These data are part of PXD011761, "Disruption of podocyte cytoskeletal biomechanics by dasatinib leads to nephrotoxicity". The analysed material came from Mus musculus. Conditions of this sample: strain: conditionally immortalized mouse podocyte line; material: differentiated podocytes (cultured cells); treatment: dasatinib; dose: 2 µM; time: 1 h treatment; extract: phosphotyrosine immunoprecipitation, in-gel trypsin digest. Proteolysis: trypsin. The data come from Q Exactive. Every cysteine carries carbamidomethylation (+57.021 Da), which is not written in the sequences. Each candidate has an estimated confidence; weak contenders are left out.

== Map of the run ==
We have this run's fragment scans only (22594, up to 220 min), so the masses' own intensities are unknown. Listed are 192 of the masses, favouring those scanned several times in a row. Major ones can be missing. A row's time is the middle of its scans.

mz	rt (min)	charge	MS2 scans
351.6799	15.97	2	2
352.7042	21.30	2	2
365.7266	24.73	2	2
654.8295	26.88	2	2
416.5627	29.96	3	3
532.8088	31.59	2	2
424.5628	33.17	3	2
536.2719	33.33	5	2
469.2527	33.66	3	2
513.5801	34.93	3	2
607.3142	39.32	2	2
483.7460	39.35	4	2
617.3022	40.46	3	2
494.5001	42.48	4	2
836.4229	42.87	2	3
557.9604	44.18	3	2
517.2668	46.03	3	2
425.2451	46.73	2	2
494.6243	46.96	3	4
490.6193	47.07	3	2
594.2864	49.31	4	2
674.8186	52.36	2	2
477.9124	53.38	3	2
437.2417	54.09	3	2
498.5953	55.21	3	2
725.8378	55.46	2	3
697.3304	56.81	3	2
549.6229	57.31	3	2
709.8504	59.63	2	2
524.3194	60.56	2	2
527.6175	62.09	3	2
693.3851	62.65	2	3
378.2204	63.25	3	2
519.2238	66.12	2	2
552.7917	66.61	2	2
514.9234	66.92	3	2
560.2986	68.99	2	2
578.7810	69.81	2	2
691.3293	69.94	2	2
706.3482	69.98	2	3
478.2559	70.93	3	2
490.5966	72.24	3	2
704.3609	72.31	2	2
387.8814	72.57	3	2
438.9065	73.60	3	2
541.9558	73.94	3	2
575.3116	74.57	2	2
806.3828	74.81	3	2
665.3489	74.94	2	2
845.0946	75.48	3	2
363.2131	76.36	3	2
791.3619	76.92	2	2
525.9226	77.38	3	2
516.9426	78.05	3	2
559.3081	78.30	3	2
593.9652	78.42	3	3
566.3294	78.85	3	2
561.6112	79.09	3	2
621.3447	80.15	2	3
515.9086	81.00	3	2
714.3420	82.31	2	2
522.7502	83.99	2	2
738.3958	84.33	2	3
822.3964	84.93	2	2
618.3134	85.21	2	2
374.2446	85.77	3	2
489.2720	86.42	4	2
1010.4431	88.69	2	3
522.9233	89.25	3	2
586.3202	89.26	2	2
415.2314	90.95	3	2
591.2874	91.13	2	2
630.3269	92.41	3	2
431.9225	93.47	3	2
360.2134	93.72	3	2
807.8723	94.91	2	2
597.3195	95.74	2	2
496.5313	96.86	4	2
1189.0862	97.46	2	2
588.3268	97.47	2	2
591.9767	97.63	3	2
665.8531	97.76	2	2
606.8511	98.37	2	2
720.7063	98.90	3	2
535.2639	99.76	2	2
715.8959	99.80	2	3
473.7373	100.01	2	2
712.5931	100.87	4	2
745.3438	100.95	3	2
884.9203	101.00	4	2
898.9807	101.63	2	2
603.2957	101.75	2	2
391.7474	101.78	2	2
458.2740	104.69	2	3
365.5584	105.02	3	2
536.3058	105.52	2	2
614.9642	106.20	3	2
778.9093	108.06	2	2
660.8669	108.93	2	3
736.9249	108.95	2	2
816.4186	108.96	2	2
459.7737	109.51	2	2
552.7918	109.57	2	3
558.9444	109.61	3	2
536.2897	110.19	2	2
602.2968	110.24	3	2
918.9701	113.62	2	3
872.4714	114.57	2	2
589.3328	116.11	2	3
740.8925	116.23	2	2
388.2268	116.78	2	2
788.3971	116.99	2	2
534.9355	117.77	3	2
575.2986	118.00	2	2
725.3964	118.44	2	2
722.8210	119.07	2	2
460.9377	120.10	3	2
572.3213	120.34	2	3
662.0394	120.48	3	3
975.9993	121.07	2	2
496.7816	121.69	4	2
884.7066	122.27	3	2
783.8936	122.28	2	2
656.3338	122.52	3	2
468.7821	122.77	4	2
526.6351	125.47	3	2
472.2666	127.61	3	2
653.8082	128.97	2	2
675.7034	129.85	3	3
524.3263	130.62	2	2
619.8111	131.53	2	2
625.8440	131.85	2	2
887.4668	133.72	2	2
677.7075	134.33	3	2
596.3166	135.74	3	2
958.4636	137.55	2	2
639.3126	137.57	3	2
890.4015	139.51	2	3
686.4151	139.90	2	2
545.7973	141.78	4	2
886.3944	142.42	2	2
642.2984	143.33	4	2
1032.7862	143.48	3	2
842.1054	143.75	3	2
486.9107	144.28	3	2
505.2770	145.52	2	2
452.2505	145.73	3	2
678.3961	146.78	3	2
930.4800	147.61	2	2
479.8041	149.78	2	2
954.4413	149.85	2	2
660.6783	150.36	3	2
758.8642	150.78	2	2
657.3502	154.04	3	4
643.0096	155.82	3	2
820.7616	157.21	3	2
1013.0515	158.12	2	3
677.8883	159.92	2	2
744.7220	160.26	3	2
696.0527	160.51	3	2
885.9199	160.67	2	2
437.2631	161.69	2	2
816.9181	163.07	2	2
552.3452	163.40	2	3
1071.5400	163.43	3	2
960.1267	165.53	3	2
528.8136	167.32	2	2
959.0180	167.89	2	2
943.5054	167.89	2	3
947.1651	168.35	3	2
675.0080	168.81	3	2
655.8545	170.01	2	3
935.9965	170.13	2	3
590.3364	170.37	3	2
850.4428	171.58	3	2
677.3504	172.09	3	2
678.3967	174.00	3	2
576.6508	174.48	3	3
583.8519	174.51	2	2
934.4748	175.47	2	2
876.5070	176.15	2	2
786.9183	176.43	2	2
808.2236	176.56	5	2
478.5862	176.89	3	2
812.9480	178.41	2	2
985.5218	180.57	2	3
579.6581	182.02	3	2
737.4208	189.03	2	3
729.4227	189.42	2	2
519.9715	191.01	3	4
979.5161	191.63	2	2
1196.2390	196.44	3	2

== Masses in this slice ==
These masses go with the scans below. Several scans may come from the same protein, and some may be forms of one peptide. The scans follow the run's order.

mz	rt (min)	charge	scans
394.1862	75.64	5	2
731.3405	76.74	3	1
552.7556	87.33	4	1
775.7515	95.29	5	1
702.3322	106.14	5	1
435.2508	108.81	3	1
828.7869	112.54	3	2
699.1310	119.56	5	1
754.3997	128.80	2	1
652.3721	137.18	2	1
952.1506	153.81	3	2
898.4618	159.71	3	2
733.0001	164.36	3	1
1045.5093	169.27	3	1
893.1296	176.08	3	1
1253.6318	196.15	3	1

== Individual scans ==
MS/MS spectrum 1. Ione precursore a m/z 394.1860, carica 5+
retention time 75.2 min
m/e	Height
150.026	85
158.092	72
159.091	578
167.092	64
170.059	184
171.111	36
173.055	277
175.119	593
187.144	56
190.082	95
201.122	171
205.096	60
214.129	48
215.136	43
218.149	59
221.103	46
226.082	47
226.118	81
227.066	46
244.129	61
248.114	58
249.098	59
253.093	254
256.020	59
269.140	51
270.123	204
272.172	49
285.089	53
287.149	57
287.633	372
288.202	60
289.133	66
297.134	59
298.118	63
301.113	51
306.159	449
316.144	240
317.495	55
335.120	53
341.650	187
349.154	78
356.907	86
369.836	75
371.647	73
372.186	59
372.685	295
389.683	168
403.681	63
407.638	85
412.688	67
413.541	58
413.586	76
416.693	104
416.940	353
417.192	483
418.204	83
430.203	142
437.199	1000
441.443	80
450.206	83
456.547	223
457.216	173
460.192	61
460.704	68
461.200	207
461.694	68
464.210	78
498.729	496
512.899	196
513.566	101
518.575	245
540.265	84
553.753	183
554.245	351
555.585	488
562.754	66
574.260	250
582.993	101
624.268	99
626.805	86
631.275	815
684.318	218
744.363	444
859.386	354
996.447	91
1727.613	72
Putative peptide: IGDQWDKQHDLGHMMR
Estimated probability: 0.99
Source protein: Fibronectin (Fn1, P11276)
Fragment matches:
  175.119 y1
  306.159 y2
  437.199 y3
  574.260 y4
  287.633 y4++
  631.275 y5
  316.144 y5++
  744.363 y6
  372.685 y6++
  859.386 y7
  430.203 y7++
  996.447 y8
  498.729 y8++
  562.754 y9++
  626.805 y10++
  418.204 y10+++
  684.318 y11++
  456.547 y11+++
  518.575 y12+++
  171.111 b2
  158.092 y1-NH3
  289.133 y2-NH3
  553.753 y9-H2O++
  554.245 y9-NH3++
  173.055 internal GD
  244.129 internal DK
  253.093 internal HD
  301.113 internal GDQ
  372.186 internal DKQ
  159.091 imm W

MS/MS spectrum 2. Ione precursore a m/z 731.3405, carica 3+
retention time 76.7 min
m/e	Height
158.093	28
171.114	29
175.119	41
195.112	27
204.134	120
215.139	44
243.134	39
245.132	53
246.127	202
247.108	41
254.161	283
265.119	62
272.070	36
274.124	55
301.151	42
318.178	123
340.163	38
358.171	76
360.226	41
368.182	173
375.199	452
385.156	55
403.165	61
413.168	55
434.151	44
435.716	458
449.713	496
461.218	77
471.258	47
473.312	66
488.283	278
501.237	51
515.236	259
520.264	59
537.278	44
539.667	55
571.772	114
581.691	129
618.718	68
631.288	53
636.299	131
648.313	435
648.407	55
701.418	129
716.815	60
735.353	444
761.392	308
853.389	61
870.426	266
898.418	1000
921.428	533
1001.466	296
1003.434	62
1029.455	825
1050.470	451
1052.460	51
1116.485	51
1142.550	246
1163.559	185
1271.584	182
Putative peptide: RPHETGGYMLECLCLGNGK
Estimated probability: 0.99
Source protein: Fibronectin (Fn1, P11276)
Fragment matches:
  204.134 y2
  318.178 y3
  375.199 y4
  488.283 y5
  648.313 y6
  761.392 y7
  921.428 y8
  461.218 y8++
  1050.470 y9
  1163.559 y10
  254.161 b2
  520.264 b4
  735.353 b7
  368.182 b7++
  898.418 b8
  449.713 b8++
  1029.455 b9
  515.236 b9++
  1142.550 b10
  571.772 b10++
  1271.584 b11
  636.299 b11++
  301.151 y3-NH3
  358.171 y4-NH3
  471.258 y5-NH3
  631.288 y6-NH3
  870.426 a8
  1001.466 a9
  171.114 internal LG
  215.139 internal LE-CO
  243.134 internal LE
  245.132 internal ML
  246.127 internal CL-CO
  274.124 internal CL
  385.156 internal LEC-H2O
  403.165 internal LEC
  434.151 internal CLC

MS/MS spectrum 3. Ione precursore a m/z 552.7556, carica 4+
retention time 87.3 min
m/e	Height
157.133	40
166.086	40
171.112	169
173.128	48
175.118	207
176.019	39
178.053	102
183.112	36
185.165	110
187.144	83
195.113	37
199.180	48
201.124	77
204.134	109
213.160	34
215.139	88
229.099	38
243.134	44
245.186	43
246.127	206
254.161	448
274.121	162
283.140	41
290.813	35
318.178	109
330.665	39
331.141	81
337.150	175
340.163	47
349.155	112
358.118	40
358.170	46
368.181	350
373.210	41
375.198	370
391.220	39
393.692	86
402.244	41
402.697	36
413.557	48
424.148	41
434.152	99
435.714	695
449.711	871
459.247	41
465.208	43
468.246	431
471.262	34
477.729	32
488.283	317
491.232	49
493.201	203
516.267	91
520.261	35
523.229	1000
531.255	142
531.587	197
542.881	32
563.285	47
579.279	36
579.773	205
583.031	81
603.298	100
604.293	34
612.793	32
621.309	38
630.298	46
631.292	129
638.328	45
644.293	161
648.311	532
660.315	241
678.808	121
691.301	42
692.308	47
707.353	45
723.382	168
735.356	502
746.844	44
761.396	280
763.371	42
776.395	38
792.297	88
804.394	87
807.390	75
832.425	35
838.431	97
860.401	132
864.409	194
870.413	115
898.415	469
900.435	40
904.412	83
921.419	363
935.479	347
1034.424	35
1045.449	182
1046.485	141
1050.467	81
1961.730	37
Against scan 2, the neutral mass is about 15.99 Da heavier. The peaks in common include that scan's y2, y3, y4, y5, y6, y7, y8 and y9. Shifted by that mass, divided by the ion's charge: scan 2's b9 to 1045.449, b9++ to 523.229, b10++ to 579.773, b11++ to 644.293.
Putative peptide: RPHETGGYM[Oxidation]LECLCLGNGK
Estimated probability: 0.99
Source protein: Fibronectin (Fn1, P11276)
Fragment matches:
  204.134 y2
  318.178 y3
  375.198 y4
  488.283 y5
  648.311 y6
  761.396 y7
  921.419 y8
  1050.467 y9
  254.161 b2
  391.220 b3
  520.261 b4
  621.309 b5
  735.356 b7
  368.181 b7++
  898.415 b8
  449.711 b8++
  1045.449 b9
  523.229 b9++
  349.155 b9+++
  579.773 b10++
  644.293 b11++
  358.170 y4-NH3
  471.262 y5-NH3
  631.292 y6-NH3
  373.210 b3-H2O
  603.298 b5-H2O
  660.315 b6-H2O
  330.665 b6-H2O++
  707.353 a7
  171.112 internal LG
  215.139 internal LE-CO
  243.134 internal LE
  246.127 internal CL-CO
  274.121 internal CL
  331.141 internal CLG
  434.152 internal CLC
  465.208 internal PHET

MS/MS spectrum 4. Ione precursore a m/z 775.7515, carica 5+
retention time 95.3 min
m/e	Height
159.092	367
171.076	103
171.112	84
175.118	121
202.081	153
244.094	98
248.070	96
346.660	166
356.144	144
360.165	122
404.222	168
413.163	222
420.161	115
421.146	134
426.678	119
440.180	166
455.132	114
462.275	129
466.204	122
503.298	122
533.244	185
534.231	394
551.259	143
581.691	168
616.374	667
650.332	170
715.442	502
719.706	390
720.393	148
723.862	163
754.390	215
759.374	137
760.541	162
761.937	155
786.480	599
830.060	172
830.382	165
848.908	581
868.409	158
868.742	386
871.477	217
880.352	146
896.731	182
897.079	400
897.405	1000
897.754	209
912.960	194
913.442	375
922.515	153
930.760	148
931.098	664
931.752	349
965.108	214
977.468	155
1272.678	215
Putative peptide: QDGHLWCSTTSNYEQDQKYSFCTDHAVLVQTR
Estimated probability: 0.99
Source protein: Fibronectin (Fn1, P11276)
Fragment matches:
  175.118 y1
  404.222 y3
  503.298 y4
  616.374 y5
  715.442 y6
  786.480 y7
  462.275 y8++
  650.332 y11++
  723.862 y12++
  848.908 y14++
  912.960 y15++
  830.060 y20+++
  897.079 y22+++
  930.760 y23+++
  244.094 b2
  551.259 b5
  420.161 b4-H2O
  421.146 b4-NH3
  533.244 b5-H2O
  534.231 b5-NH3
  360.165 b6-H2O++
  880.352 b7-NH3
  440.180 b7-H2O++
  171.112 internal AV
  202.081 internal SN
  248.070 internal CS
  159.092 imm W

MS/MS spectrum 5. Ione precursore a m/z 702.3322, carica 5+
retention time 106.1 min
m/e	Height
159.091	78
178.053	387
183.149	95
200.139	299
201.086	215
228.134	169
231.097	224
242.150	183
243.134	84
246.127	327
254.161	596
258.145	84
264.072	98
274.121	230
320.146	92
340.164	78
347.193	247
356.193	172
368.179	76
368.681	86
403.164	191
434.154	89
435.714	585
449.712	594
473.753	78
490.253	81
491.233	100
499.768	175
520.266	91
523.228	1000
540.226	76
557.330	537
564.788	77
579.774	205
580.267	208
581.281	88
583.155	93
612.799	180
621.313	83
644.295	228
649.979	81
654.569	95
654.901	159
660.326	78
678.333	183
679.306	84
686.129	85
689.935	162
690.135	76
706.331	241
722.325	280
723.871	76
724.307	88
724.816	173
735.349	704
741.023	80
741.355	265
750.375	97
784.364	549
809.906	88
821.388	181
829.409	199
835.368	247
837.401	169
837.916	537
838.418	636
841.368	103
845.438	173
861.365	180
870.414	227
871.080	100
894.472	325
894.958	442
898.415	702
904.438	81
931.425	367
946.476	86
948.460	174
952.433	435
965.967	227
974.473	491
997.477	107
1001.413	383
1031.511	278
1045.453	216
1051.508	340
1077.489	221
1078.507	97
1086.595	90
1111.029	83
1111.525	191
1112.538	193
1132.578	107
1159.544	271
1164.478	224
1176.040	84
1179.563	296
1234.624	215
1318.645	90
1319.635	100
Compared with scan 3, this peptide measures about 1299.63 Da heavier. The peaks in common include scan 3's b7, b7++, b8, b8++, b9, b9++, b10++ and b11++.
Putative peptide: RPHETGGYM[Oxidation]LECLCLGNGKGEWTCKPIAEK
Estimated probability: 0.99
Source protein: Fibronectin (Fn1, P11276)
Fragment matches:
  347.193 y3
  557.330 y5
  473.753 y8++
  1132.578 y9
  1318.645 y11
  723.871 y12++
  837.916 y15++
  974.473 y17++
  649.979 y17+++
  1111.029 y19++
  741.023 y19+++
  254.161 b2
  520.266 b4
  621.313 b5
  678.333 b6
  735.349 b7
  368.179 b7++
  898.415 b8
  449.712 b8++
  1045.453 b9
  523.228 b9++
  579.774 b10++
  644.295 b11++
  724.307 b12++
  258.145 y2-H2O
  829.409 y15-NH3++
  965.967 y17-NH3++
  660.326 b6-H2O
  870.414 a8
  403.164 internal LEC
  434.154 internal CLC
  159.091 imm W
  838.418 y15++ iso1
  1111.525 y19++ iso1

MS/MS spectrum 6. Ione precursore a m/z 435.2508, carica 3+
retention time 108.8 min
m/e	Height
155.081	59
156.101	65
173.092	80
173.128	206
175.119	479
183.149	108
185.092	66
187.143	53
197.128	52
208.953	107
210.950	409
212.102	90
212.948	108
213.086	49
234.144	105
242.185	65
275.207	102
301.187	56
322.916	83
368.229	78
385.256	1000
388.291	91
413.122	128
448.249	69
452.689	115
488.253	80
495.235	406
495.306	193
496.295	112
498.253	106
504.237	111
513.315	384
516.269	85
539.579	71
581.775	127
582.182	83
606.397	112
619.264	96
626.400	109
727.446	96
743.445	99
Putative peptide: ATGVFTTLQPLR
Estimated probability: 0.99
Source protein: Fibronectin (Fn1, P11276)
Fragment matches:
  175.119 y1
  385.256 y3
  513.315 y4
  626.400 y5
  727.446 y6
  173.092 b2
  368.229 y3-NH3
  495.306 y4-H2O
  155.081 b2-H2O
  212.102 b3-H2O

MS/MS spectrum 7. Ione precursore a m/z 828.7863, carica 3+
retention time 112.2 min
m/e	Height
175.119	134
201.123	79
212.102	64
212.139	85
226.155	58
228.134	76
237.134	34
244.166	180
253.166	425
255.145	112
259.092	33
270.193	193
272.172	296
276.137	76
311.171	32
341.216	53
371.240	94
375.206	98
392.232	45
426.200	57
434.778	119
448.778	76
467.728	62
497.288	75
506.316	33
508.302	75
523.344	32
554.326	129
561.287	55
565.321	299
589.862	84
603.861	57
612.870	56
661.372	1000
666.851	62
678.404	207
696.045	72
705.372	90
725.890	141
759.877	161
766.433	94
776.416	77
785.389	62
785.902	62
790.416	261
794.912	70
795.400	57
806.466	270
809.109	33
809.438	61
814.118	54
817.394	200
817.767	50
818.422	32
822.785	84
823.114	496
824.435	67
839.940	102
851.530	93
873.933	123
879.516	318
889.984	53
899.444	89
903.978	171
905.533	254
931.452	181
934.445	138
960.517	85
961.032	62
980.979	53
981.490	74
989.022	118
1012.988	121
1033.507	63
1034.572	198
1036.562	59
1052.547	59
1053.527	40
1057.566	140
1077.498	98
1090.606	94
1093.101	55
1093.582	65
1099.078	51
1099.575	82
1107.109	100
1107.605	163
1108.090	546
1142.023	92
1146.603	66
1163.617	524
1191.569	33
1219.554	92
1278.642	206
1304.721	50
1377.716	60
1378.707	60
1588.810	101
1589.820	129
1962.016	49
Putative peptide: LRPRPYLPNVDEEVQIGHVPR
Estimated probability: 0.99
Source protein: Fibronectin (Fn1, P11276)
Fragment matches:
  175.119 y1
  272.172 y2
  371.240 y3
  508.302 y4
  565.321 y5
  678.404 y6
  806.466 y7
  905.533 y8
  1034.572 y9
  1163.617 y10
  1278.642 y11
  1377.716 y12
  1588.810 y14
  794.912 y14++
  1962.016 y17
  1108.090 y19++
  270.193 b2
  523.344 b4
  392.232 b6++
  448.778 b7++
  554.326 b9++
  603.861 b10++
  661.372 b11++
  725.890 b12++
  790.416 b13++
  839.940 b14++
  903.978 b15++
  960.517 b16++
  989.022 b17++
  1057.566 b18++
  1107.109 b19++
  255.145 y2-NH3
  1146.603 y10-NH3
  785.902 y14-H2O++
  1099.078 y19-H2O++
  1099.575 y19-NH3++
  253.166 b2-NH3
  506.316 b4-NH3
  766.433 b6-NH3
  879.516 b7-NH3
  1090.606 b9-NH3
  1304.721 b11-NH3
  822.785 precursor-H2O+++
  823.114 precursor-NH3+++
  212.102 internal PN
  228.134 internal VQ
  237.134 internal HV
  259.092 internal EE
  311.171 internal PNV
  341.216 internal VQI
  426.200 internal PNVD
  1107.605 b19++ iso1
  1589.820 y14 iso1

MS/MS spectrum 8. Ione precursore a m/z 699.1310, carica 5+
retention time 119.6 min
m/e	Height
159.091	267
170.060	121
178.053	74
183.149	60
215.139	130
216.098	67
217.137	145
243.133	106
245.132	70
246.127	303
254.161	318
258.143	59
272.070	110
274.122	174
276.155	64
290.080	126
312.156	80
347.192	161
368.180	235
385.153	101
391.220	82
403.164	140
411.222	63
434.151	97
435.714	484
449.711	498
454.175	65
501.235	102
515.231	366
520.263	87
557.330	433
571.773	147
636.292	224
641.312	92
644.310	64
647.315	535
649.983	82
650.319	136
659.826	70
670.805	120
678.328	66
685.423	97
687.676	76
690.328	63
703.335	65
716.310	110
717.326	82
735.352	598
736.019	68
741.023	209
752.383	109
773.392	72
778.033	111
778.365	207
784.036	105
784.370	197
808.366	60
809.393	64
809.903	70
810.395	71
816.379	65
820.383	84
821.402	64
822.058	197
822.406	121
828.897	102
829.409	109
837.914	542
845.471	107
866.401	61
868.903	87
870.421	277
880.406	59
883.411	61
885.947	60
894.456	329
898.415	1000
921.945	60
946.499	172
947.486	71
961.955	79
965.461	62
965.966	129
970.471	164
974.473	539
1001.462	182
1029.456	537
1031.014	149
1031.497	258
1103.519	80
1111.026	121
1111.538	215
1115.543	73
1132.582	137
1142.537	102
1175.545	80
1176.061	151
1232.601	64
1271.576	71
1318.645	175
Relative to scan 5, this peptide measures about 16.01 Da lighter. The peaks in common include that scan's y5, y9, y11, y15++, y17++, y17+++, y19++ and y19+++. Shifted by that mass, divided by the ion's charge: that scan's b9 to 1029.456, b9++ to 515.231, b10++ to 571.773, b11++ to 636.292, b12++ to 716.310.
Putative peptide: RPHETGGYMLECLCLGNGKGEWTCKPIAEK
Estimated probability: 0.99
Source protein: Fibronectin (Fn1, P11276)
Fragment matches:
  276.155 y2
  347.192 y3
  557.330 y5
  685.423 y6
  946.499 y8
  1132.582 y9
  1318.645 y11
  659.826 y11++
  752.383 y13++
  837.914 y15++
  894.456 y16++
  974.473 y17++
  649.983 y17+++
  1031.014 y18++
  687.676 y18+++
  1111.026 y19++
  741.023 y19+++
  1175.545 y20++
  784.036 y20+++
  254.161 b2
  391.220 b3
  520.263 b4
  678.328 b6
  735.352 b7
  368.180 b7++
  898.415 b8
  449.711 b8++
  1029.456 b9
  515.231 b9++
  1142.537 b10
  571.773 b10++
  1271.576 b11
  636.292 b11++
  716.310 b12++
  258.143 y2-H2O
  829.409 y15-NH3++
  885.947 y16-NH3++
  965.461 y17-H2O++
  965.966 y17-NH3++
  880.406 b8-H2O
  870.421 a8
  1001.462 a9
  215.139 internal LE-CO
  216.098 internal TGG
  217.137 internal ML-CO
  243.133 internal LE
  245.132 internal ML
  246.127 internal CL-CO
  272.070 internal EC-H2O
  274.122 internal CL
  290.080 internal EC
  385.153 internal LEC-H2O
  403.164 internal LEC
  411.222 internal PIAE
  434.151 internal CLC
  159.091 imm W
  650.319 y17+++ iso1
  784.370 y20+++ iso1

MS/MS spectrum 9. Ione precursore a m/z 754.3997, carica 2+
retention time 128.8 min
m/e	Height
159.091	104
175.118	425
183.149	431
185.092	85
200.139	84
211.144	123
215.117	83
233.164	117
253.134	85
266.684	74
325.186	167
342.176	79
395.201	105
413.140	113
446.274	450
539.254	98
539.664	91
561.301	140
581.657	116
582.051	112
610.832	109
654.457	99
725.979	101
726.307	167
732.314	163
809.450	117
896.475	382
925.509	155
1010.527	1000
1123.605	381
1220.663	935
Putative peptide: WTPLNSSTIIGYR
Estimated probability: 0.99
Source protein: Fibronectin (Fn1, P11276)
Fragment matches:
  175.118 y1
  395.201 y3
  809.450 y7
  896.475 y8
  1010.527 y9
  1123.605 y10
  1220.663 y11
  610.832 y11++
  183.149 internal PL-CO
  211.144 internal PL
  325.186 internal PLN
  159.091 imm W

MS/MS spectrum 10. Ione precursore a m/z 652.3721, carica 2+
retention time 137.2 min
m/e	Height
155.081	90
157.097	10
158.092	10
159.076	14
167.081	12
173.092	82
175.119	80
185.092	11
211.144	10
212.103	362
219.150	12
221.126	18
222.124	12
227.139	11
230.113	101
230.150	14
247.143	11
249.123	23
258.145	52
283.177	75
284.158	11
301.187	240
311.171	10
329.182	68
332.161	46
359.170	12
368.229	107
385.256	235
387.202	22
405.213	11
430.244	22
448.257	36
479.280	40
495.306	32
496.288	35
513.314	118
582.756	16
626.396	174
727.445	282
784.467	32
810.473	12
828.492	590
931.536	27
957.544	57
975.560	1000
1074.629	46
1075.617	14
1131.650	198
Same neutral mass as scan 6, at another charge, but 28 min later. Recurring here: scan 6's b2, y1, y3, y4, y5 and y6.
Putative peptide: ATGVFTTLQPLR
Estimated probability: 0.99
Source protein: Fibronectin (Fn1, P11276)
Fragment matches:
  175.119 y1
  385.256 y3
  513.314 y4
  626.396 y5
  727.445 y6
  828.492 y7
  975.560 y8
  1074.629 y9
  1131.650 y10
  173.092 b2
  230.113 b3
  329.182 b4
  158.092 y1-NH3
  368.229 y3-NH3
  495.306 y4-H2O
  496.288 y4-NH3
  957.544 y8-H2O
  479.280 y8-H2O++
  155.081 b2-H2O
  212.103 b3-H2O
  311.171 b4-H2O
  301.187 a4
  157.097 internal GV
  159.076 internal TG
  211.144 internal PL
  219.150 internal VF-CO
  221.126 internal FT-CO
  247.143 internal VF
  249.123 internal FT
  258.145 internal TGV
  405.213 internal TGVF

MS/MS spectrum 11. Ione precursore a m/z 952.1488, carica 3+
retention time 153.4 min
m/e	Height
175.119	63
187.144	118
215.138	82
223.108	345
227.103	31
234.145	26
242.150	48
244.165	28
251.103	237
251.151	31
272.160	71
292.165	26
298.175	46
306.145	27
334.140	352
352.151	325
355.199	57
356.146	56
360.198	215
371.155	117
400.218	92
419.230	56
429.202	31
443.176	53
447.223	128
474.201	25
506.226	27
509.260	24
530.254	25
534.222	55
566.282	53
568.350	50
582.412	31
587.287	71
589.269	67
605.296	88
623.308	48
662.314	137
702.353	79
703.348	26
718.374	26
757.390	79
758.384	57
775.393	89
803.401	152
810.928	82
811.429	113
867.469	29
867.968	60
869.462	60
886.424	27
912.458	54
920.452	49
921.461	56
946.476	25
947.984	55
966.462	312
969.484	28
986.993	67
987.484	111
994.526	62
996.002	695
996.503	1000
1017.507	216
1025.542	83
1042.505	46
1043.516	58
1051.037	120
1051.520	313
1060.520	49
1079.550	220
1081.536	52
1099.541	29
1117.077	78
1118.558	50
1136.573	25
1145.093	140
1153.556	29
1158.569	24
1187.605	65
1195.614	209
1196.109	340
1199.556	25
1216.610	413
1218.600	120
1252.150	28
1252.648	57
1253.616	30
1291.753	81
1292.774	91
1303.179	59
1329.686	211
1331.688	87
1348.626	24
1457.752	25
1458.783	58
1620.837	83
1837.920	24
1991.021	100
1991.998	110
Putative peptide: SYTITGLQPGTDYKIHLYTLNDNAR
Estimated probability: 0.99
Source protein: Fibronectin (Fn1, P11276)
Fragment matches:
  175.119 y1
  360.198 y3
  589.269 y5
  702.353 y6
  803.401 y7
  966.462 y8
  1079.550 y9
  1216.610 y10
  1329.686 y11
  1620.837 y13
  810.928 y13++
  996.002 y17++
  1145.093 y20++
  1195.614 y21++
  1252.150 y22++
  251.103 b2
  352.151 b3
  566.282 b5
  623.308 b6
  986.993 y17-H2O++
  987.484 y17-NH3++
  1051.037 y18-H2O++
  1051.520 y18-NH3++
  1136.573 y20-NH3++
  334.140 b3-H2O
  447.223 b4-H2O
  605.296 b6-H2O
  718.374 b7-H2O
  223.108 a2
  946.476 precursor-NH3+++
  187.144 internal TI-CO
  215.138 internal TI
  242.150 internal LQ
  251.151 internal IH
  272.160 internal ITG
  292.165 internal YK
  371.155 internal PGTD
  400.218 internal TGLQ
  534.222 internal PGTDY
  662.314 internal PGTDYK
  811.429 y13++ iso1
  996.503 y17++ iso1
  1196.109 y21++ iso1
  1252.648 y22++ iso1

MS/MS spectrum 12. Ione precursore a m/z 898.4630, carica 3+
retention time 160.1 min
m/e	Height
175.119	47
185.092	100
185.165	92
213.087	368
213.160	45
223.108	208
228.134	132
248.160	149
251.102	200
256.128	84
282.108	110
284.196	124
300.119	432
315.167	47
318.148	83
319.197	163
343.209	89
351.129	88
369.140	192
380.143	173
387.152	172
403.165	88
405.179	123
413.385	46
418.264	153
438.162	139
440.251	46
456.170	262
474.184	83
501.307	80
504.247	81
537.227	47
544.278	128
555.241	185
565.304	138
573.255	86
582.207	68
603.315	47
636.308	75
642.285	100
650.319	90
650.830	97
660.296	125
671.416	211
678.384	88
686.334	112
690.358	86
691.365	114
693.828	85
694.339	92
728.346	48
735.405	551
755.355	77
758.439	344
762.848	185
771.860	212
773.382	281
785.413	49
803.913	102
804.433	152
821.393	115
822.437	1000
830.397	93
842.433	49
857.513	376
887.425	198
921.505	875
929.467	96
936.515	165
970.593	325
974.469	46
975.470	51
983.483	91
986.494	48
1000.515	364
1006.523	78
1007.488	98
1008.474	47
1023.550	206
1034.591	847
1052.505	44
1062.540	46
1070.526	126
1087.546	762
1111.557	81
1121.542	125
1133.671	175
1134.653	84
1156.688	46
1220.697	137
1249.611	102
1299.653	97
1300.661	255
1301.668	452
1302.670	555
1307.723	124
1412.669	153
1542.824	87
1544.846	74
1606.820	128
Putative peptide: TGPM[Oxidation]KEINLSPDSSSVIVSGLM[Oxidation]VATK
Estimated probability: 0.99
Source protein: Fibronectin (Fn1, P11276)
Fragment matches:
  248.160 y2
  319.197 y3
  418.264 y4
  565.304 y5
  678.384 y6
  735.405 y7
  822.437 y8
  921.505 y9
  1034.591 y10
  1133.671 y11
  1220.697 y12
  1307.723 y13
  1606.820 y16
  803.913 y16++
  256.128 b3
  403.165 b4
  660.296 b6
  773.382 b7
  887.425 b8
  1000.515 b9
  1087.546 b10
  544.278 b10++
  650.319 b12++
  693.828 b13++
  830.397 b16++
  758.439 y8-CH4SO
  804.433 y8-H2O
  857.513 y9-CH4SO
  970.593 y10-CH4SO
  1156.688 y12-CH4SO
  642.285 b6-H2O
  936.515 b9-CH4SO
  983.483 b9-NH3
  1023.550 b10-CH4SO
  1070.526 b10-NH3
  728.346 b14-H2O++
  771.860 b15-H2O++
  821.393 b16-H2O++
  228.134 a3
  185.092 internal SP
  185.165 internal VI-CO
  213.087 internal PD
  213.160 internal VI
  282.108 internal SPD-H2O
  300.119 internal SPD
  315.167 internal NLS
  318.148 internal GLM[Oxidation]
  387.152 internal SPDS
  405.179 internal M[Oxidation]KE
  474.184 internal PDSSS

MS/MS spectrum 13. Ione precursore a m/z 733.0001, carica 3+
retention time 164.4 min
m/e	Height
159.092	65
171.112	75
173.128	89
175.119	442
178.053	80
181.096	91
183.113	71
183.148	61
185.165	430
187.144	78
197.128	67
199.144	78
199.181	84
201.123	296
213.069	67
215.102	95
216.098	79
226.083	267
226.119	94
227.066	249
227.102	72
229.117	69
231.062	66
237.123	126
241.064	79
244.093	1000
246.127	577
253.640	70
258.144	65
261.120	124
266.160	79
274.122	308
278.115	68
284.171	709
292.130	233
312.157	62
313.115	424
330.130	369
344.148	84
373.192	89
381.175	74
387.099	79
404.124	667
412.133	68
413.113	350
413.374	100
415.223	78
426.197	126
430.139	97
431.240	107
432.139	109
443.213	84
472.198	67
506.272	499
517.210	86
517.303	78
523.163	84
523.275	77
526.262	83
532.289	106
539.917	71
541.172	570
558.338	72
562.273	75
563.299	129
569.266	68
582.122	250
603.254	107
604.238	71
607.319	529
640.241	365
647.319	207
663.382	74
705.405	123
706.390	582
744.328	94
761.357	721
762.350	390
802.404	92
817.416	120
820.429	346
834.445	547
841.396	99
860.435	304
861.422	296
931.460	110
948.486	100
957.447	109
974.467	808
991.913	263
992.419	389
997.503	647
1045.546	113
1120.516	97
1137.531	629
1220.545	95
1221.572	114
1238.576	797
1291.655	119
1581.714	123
Putative peptide: DQCIVDDITYNVNDTFHK
Estimated probability: 0.99
Source protein: Fibronectin (Fn1, P11276)
Fragment matches:
  284.171 y2
  431.240 y3
  532.289 y4
  647.319 y5
  761.357 y6
  860.435 y7
  974.467 y8
  1137.531 y9
  569.266 y9++
  1238.576 y10
  1581.714 y13
  244.093 b2
  404.124 b3
  517.210 b4
  266.160 y2-H2O
  744.328 y6-NH3
  957.447 y8-NH3
  1120.516 y9-NH3
  226.083 b2-H2O
  227.066 b2-NH3
  387.099 b3-NH3
  216.098 a2
  330.130 internal VDD
  344.148 internal DDI
  373.192 internal CIV
  443.213 internal IVDD

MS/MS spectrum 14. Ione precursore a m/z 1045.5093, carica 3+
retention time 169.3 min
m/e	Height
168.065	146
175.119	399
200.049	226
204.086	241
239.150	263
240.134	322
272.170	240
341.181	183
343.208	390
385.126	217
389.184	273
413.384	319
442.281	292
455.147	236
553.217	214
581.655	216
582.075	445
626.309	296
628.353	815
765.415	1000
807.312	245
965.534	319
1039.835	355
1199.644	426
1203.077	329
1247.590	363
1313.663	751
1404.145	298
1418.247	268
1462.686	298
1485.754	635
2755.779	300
Putative peptide: QKTGLDSPTGFDSSDITANSFTVHWVAPR
Estimated probability: 0.90
Source protein: Fibronectin (Fn1, P11276)
Fragment matches:
  175.119 y1
  272.170 y2
  343.208 y3
  442.281 y4
  628.353 y5
  765.415 y6
  965.534 y8
  1199.644 y10
  1313.663 y11
  1485.754 y13
  1203.077 y22++
  1247.590 b12
  239.150 b2-H2O
  240.134 b2-NH3
  341.181 b3-NH3
  626.309 b6-NH3
  1039.835 precursor-NH3+++

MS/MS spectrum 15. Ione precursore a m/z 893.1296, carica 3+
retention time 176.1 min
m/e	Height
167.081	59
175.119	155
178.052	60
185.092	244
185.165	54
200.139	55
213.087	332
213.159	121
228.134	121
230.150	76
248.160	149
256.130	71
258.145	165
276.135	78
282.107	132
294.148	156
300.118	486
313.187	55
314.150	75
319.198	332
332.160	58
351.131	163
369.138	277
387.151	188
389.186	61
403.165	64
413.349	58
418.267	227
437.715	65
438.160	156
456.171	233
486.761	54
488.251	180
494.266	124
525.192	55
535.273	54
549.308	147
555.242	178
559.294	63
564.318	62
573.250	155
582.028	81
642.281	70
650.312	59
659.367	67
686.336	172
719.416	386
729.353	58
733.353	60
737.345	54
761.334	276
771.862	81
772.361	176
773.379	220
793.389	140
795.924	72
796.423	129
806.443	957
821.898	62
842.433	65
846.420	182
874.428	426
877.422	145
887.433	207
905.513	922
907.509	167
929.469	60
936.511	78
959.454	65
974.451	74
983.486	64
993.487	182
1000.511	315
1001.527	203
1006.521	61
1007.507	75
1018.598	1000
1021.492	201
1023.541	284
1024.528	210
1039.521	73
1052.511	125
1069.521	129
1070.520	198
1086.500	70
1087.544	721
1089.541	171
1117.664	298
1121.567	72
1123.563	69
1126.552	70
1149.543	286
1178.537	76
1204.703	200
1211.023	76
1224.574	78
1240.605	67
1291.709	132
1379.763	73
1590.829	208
Compared with scan 12, the neutral mass is about 16.00 Da lighter. The peaks in common include that scan's b7, b8, b9, b10, b12++, y2, y3 and y4. Shifted by that mass: scan 12's y5 to 549.308, y7 to 719.416, y8 to 806.443, y9 to 905.513, y10 to 1018.598.
Putative peptide: TGPM[Oxidation]KEINLSPDSSSVIVSGLMVATK
Estimated probability: 0.99
Source protein: Fibronectin (Fn1, P11276)
Fragment matches:
  248.160 y2
  319.198 y3
  418.267 y4
  549.308 y5
  719.416 y7
  806.443 y8
  905.513 y9
  1018.598 y10
  1117.664 y11
  1204.703 y12
  1291.709 y13
  1590.829 y16
  795.924 y16++
  256.130 b3
  403.165 b4
  773.379 b7
  887.433 b8
  1000.511 b9
  1087.544 b10
  650.312 b12++
  737.345 b14++
  230.150 y2-H2O
  642.281 b6-H2O
  936.511 b9-CH4SO
  983.486 b9-NH3
  1023.541 b10-CH4SO
  1069.521 b10-H2O
  1070.520 b10-NH3
  535.273 b10-H2O++
  771.862 b15-H2O++
  772.361 b15-NH3++
  821.898 b16-NH3++
  1121.567 b22-H2O++
  228.134 a3
  167.081 internal SP-H2O
  185.092 internal SP
  185.165 internal VI-CO
  213.087 internal PD
  213.159 internal VI
  258.145 internal KE
  282.107 internal SPD-H2O
  300.118 internal SPD
  387.151 internal SPDS
  389.186 internal SGLM
  573.250 internal PDSSSV
  796.423 y16++ iso1

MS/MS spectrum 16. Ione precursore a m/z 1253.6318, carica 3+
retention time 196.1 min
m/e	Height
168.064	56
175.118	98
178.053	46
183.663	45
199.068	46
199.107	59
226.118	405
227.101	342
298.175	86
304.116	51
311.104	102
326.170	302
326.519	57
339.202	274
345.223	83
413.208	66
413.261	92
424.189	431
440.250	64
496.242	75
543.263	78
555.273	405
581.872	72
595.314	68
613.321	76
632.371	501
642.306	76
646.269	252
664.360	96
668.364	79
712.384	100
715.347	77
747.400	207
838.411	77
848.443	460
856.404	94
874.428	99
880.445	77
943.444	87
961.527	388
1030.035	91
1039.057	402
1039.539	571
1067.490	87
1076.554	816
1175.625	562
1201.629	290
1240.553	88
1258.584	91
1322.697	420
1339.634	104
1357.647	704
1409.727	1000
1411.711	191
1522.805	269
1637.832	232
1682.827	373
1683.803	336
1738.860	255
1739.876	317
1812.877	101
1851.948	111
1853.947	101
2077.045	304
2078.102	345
Putative peptide: DDKESAPISDTVVPEVPQLTDLSFVDITDSSIGLR
Estimated probability: 0.99
Source protein: Fibronectin (Fn1, P11276)
Fragment matches:
  175.118 y1
  345.223 y3
  632.371 y6
  747.400 y7
  848.443 y8
  961.527 y9
  1076.554 y10
  1175.625 y11
  1322.697 y12
  1409.727 y13
  1522.805 y14
  1637.832 y15
  1738.860 y16
  1851.948 y17
  2077.045 y19
  1039.057 y19++
  1201.629 y22++
  646.269 b6
  856.404 b8
  943.444 b9
  1258.584 b12
  1357.647 b13
  1682.827 b16
  1030.035 y19-H2O++
  1240.553 b12-H2O
  1339.634 b13-H2O
  199.107 internal PE-CO
  226.118 internal PQ
  227.101 internal PE
  298.175 internal PIS
  304.116 internal SDT
  326.170 internal VPE
  339.202 internal PQL
  440.250 internal PQLT
  555.273 internal PQLTD
  613.321 internal PISDTV
  668.364 internal PQLTDL
  1739.876 y16 iso1

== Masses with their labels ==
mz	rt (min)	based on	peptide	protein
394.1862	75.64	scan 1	IGDQWDKQHDLGHMMR	Fn1
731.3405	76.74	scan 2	RPHETGGYMLECLCLGNGK	Fn1
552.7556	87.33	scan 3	RPHETGGYM[Oxidation]LECLCLGNGK	Fn1
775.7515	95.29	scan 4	QDGHLWCSTTSNYEQDQKYSFCTDHAVLVQTR	Fn1
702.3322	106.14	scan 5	RPHETGGYM[Oxidation]LECLCLGNGKGEWTCKPIAEK	Fn1
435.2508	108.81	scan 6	ATGVFTTLQPLR	Fn1
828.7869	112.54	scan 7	LRPRPYLPNVDEEVQIGHVPR	Fn1
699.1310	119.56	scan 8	RPHETGGYMLECLCLGNGKGEWTCKPIAEK	Fn1
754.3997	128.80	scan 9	WTPLNSSTIIGYR	Fn1
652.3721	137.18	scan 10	ATGVFTTLQPLR	Fn1
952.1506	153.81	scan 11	SYTITGLQPGTDYKIHLYTLNDNAR	Fn1
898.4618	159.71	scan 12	TGPM[Oxidation]KEINLSPDSSSVIVSGLM[Oxidation]VATK	Fn1
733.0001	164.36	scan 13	DQCIVDDITYNVNDTFHK	Fn1
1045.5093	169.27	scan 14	QKTGLDSPTGFDSSDITANSFTVHWVAPR	Fn1
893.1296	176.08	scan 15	TGPM[Oxidation]KEINLSPDSSSVIVSGLMVATK	Fn1
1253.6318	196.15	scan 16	DDKESAPISDTVVPEVPQLTDLSFVDITDSSIGLR	Fn1

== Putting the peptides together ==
- Scans 1, 2, 3, 4, 5, 6, 7, 8, 9, 10, 11, 12, 13, 14, 15 and 16: 12 peptides of Fibronectin (Fn1, P11276). These scans cover residues 157-186, 380-411, 480-495, 516-533, 1077-1088, 1251-1298, 1444-1472, 1852-1877, 1957-1981 and 2161-2181 of its 2477 residues.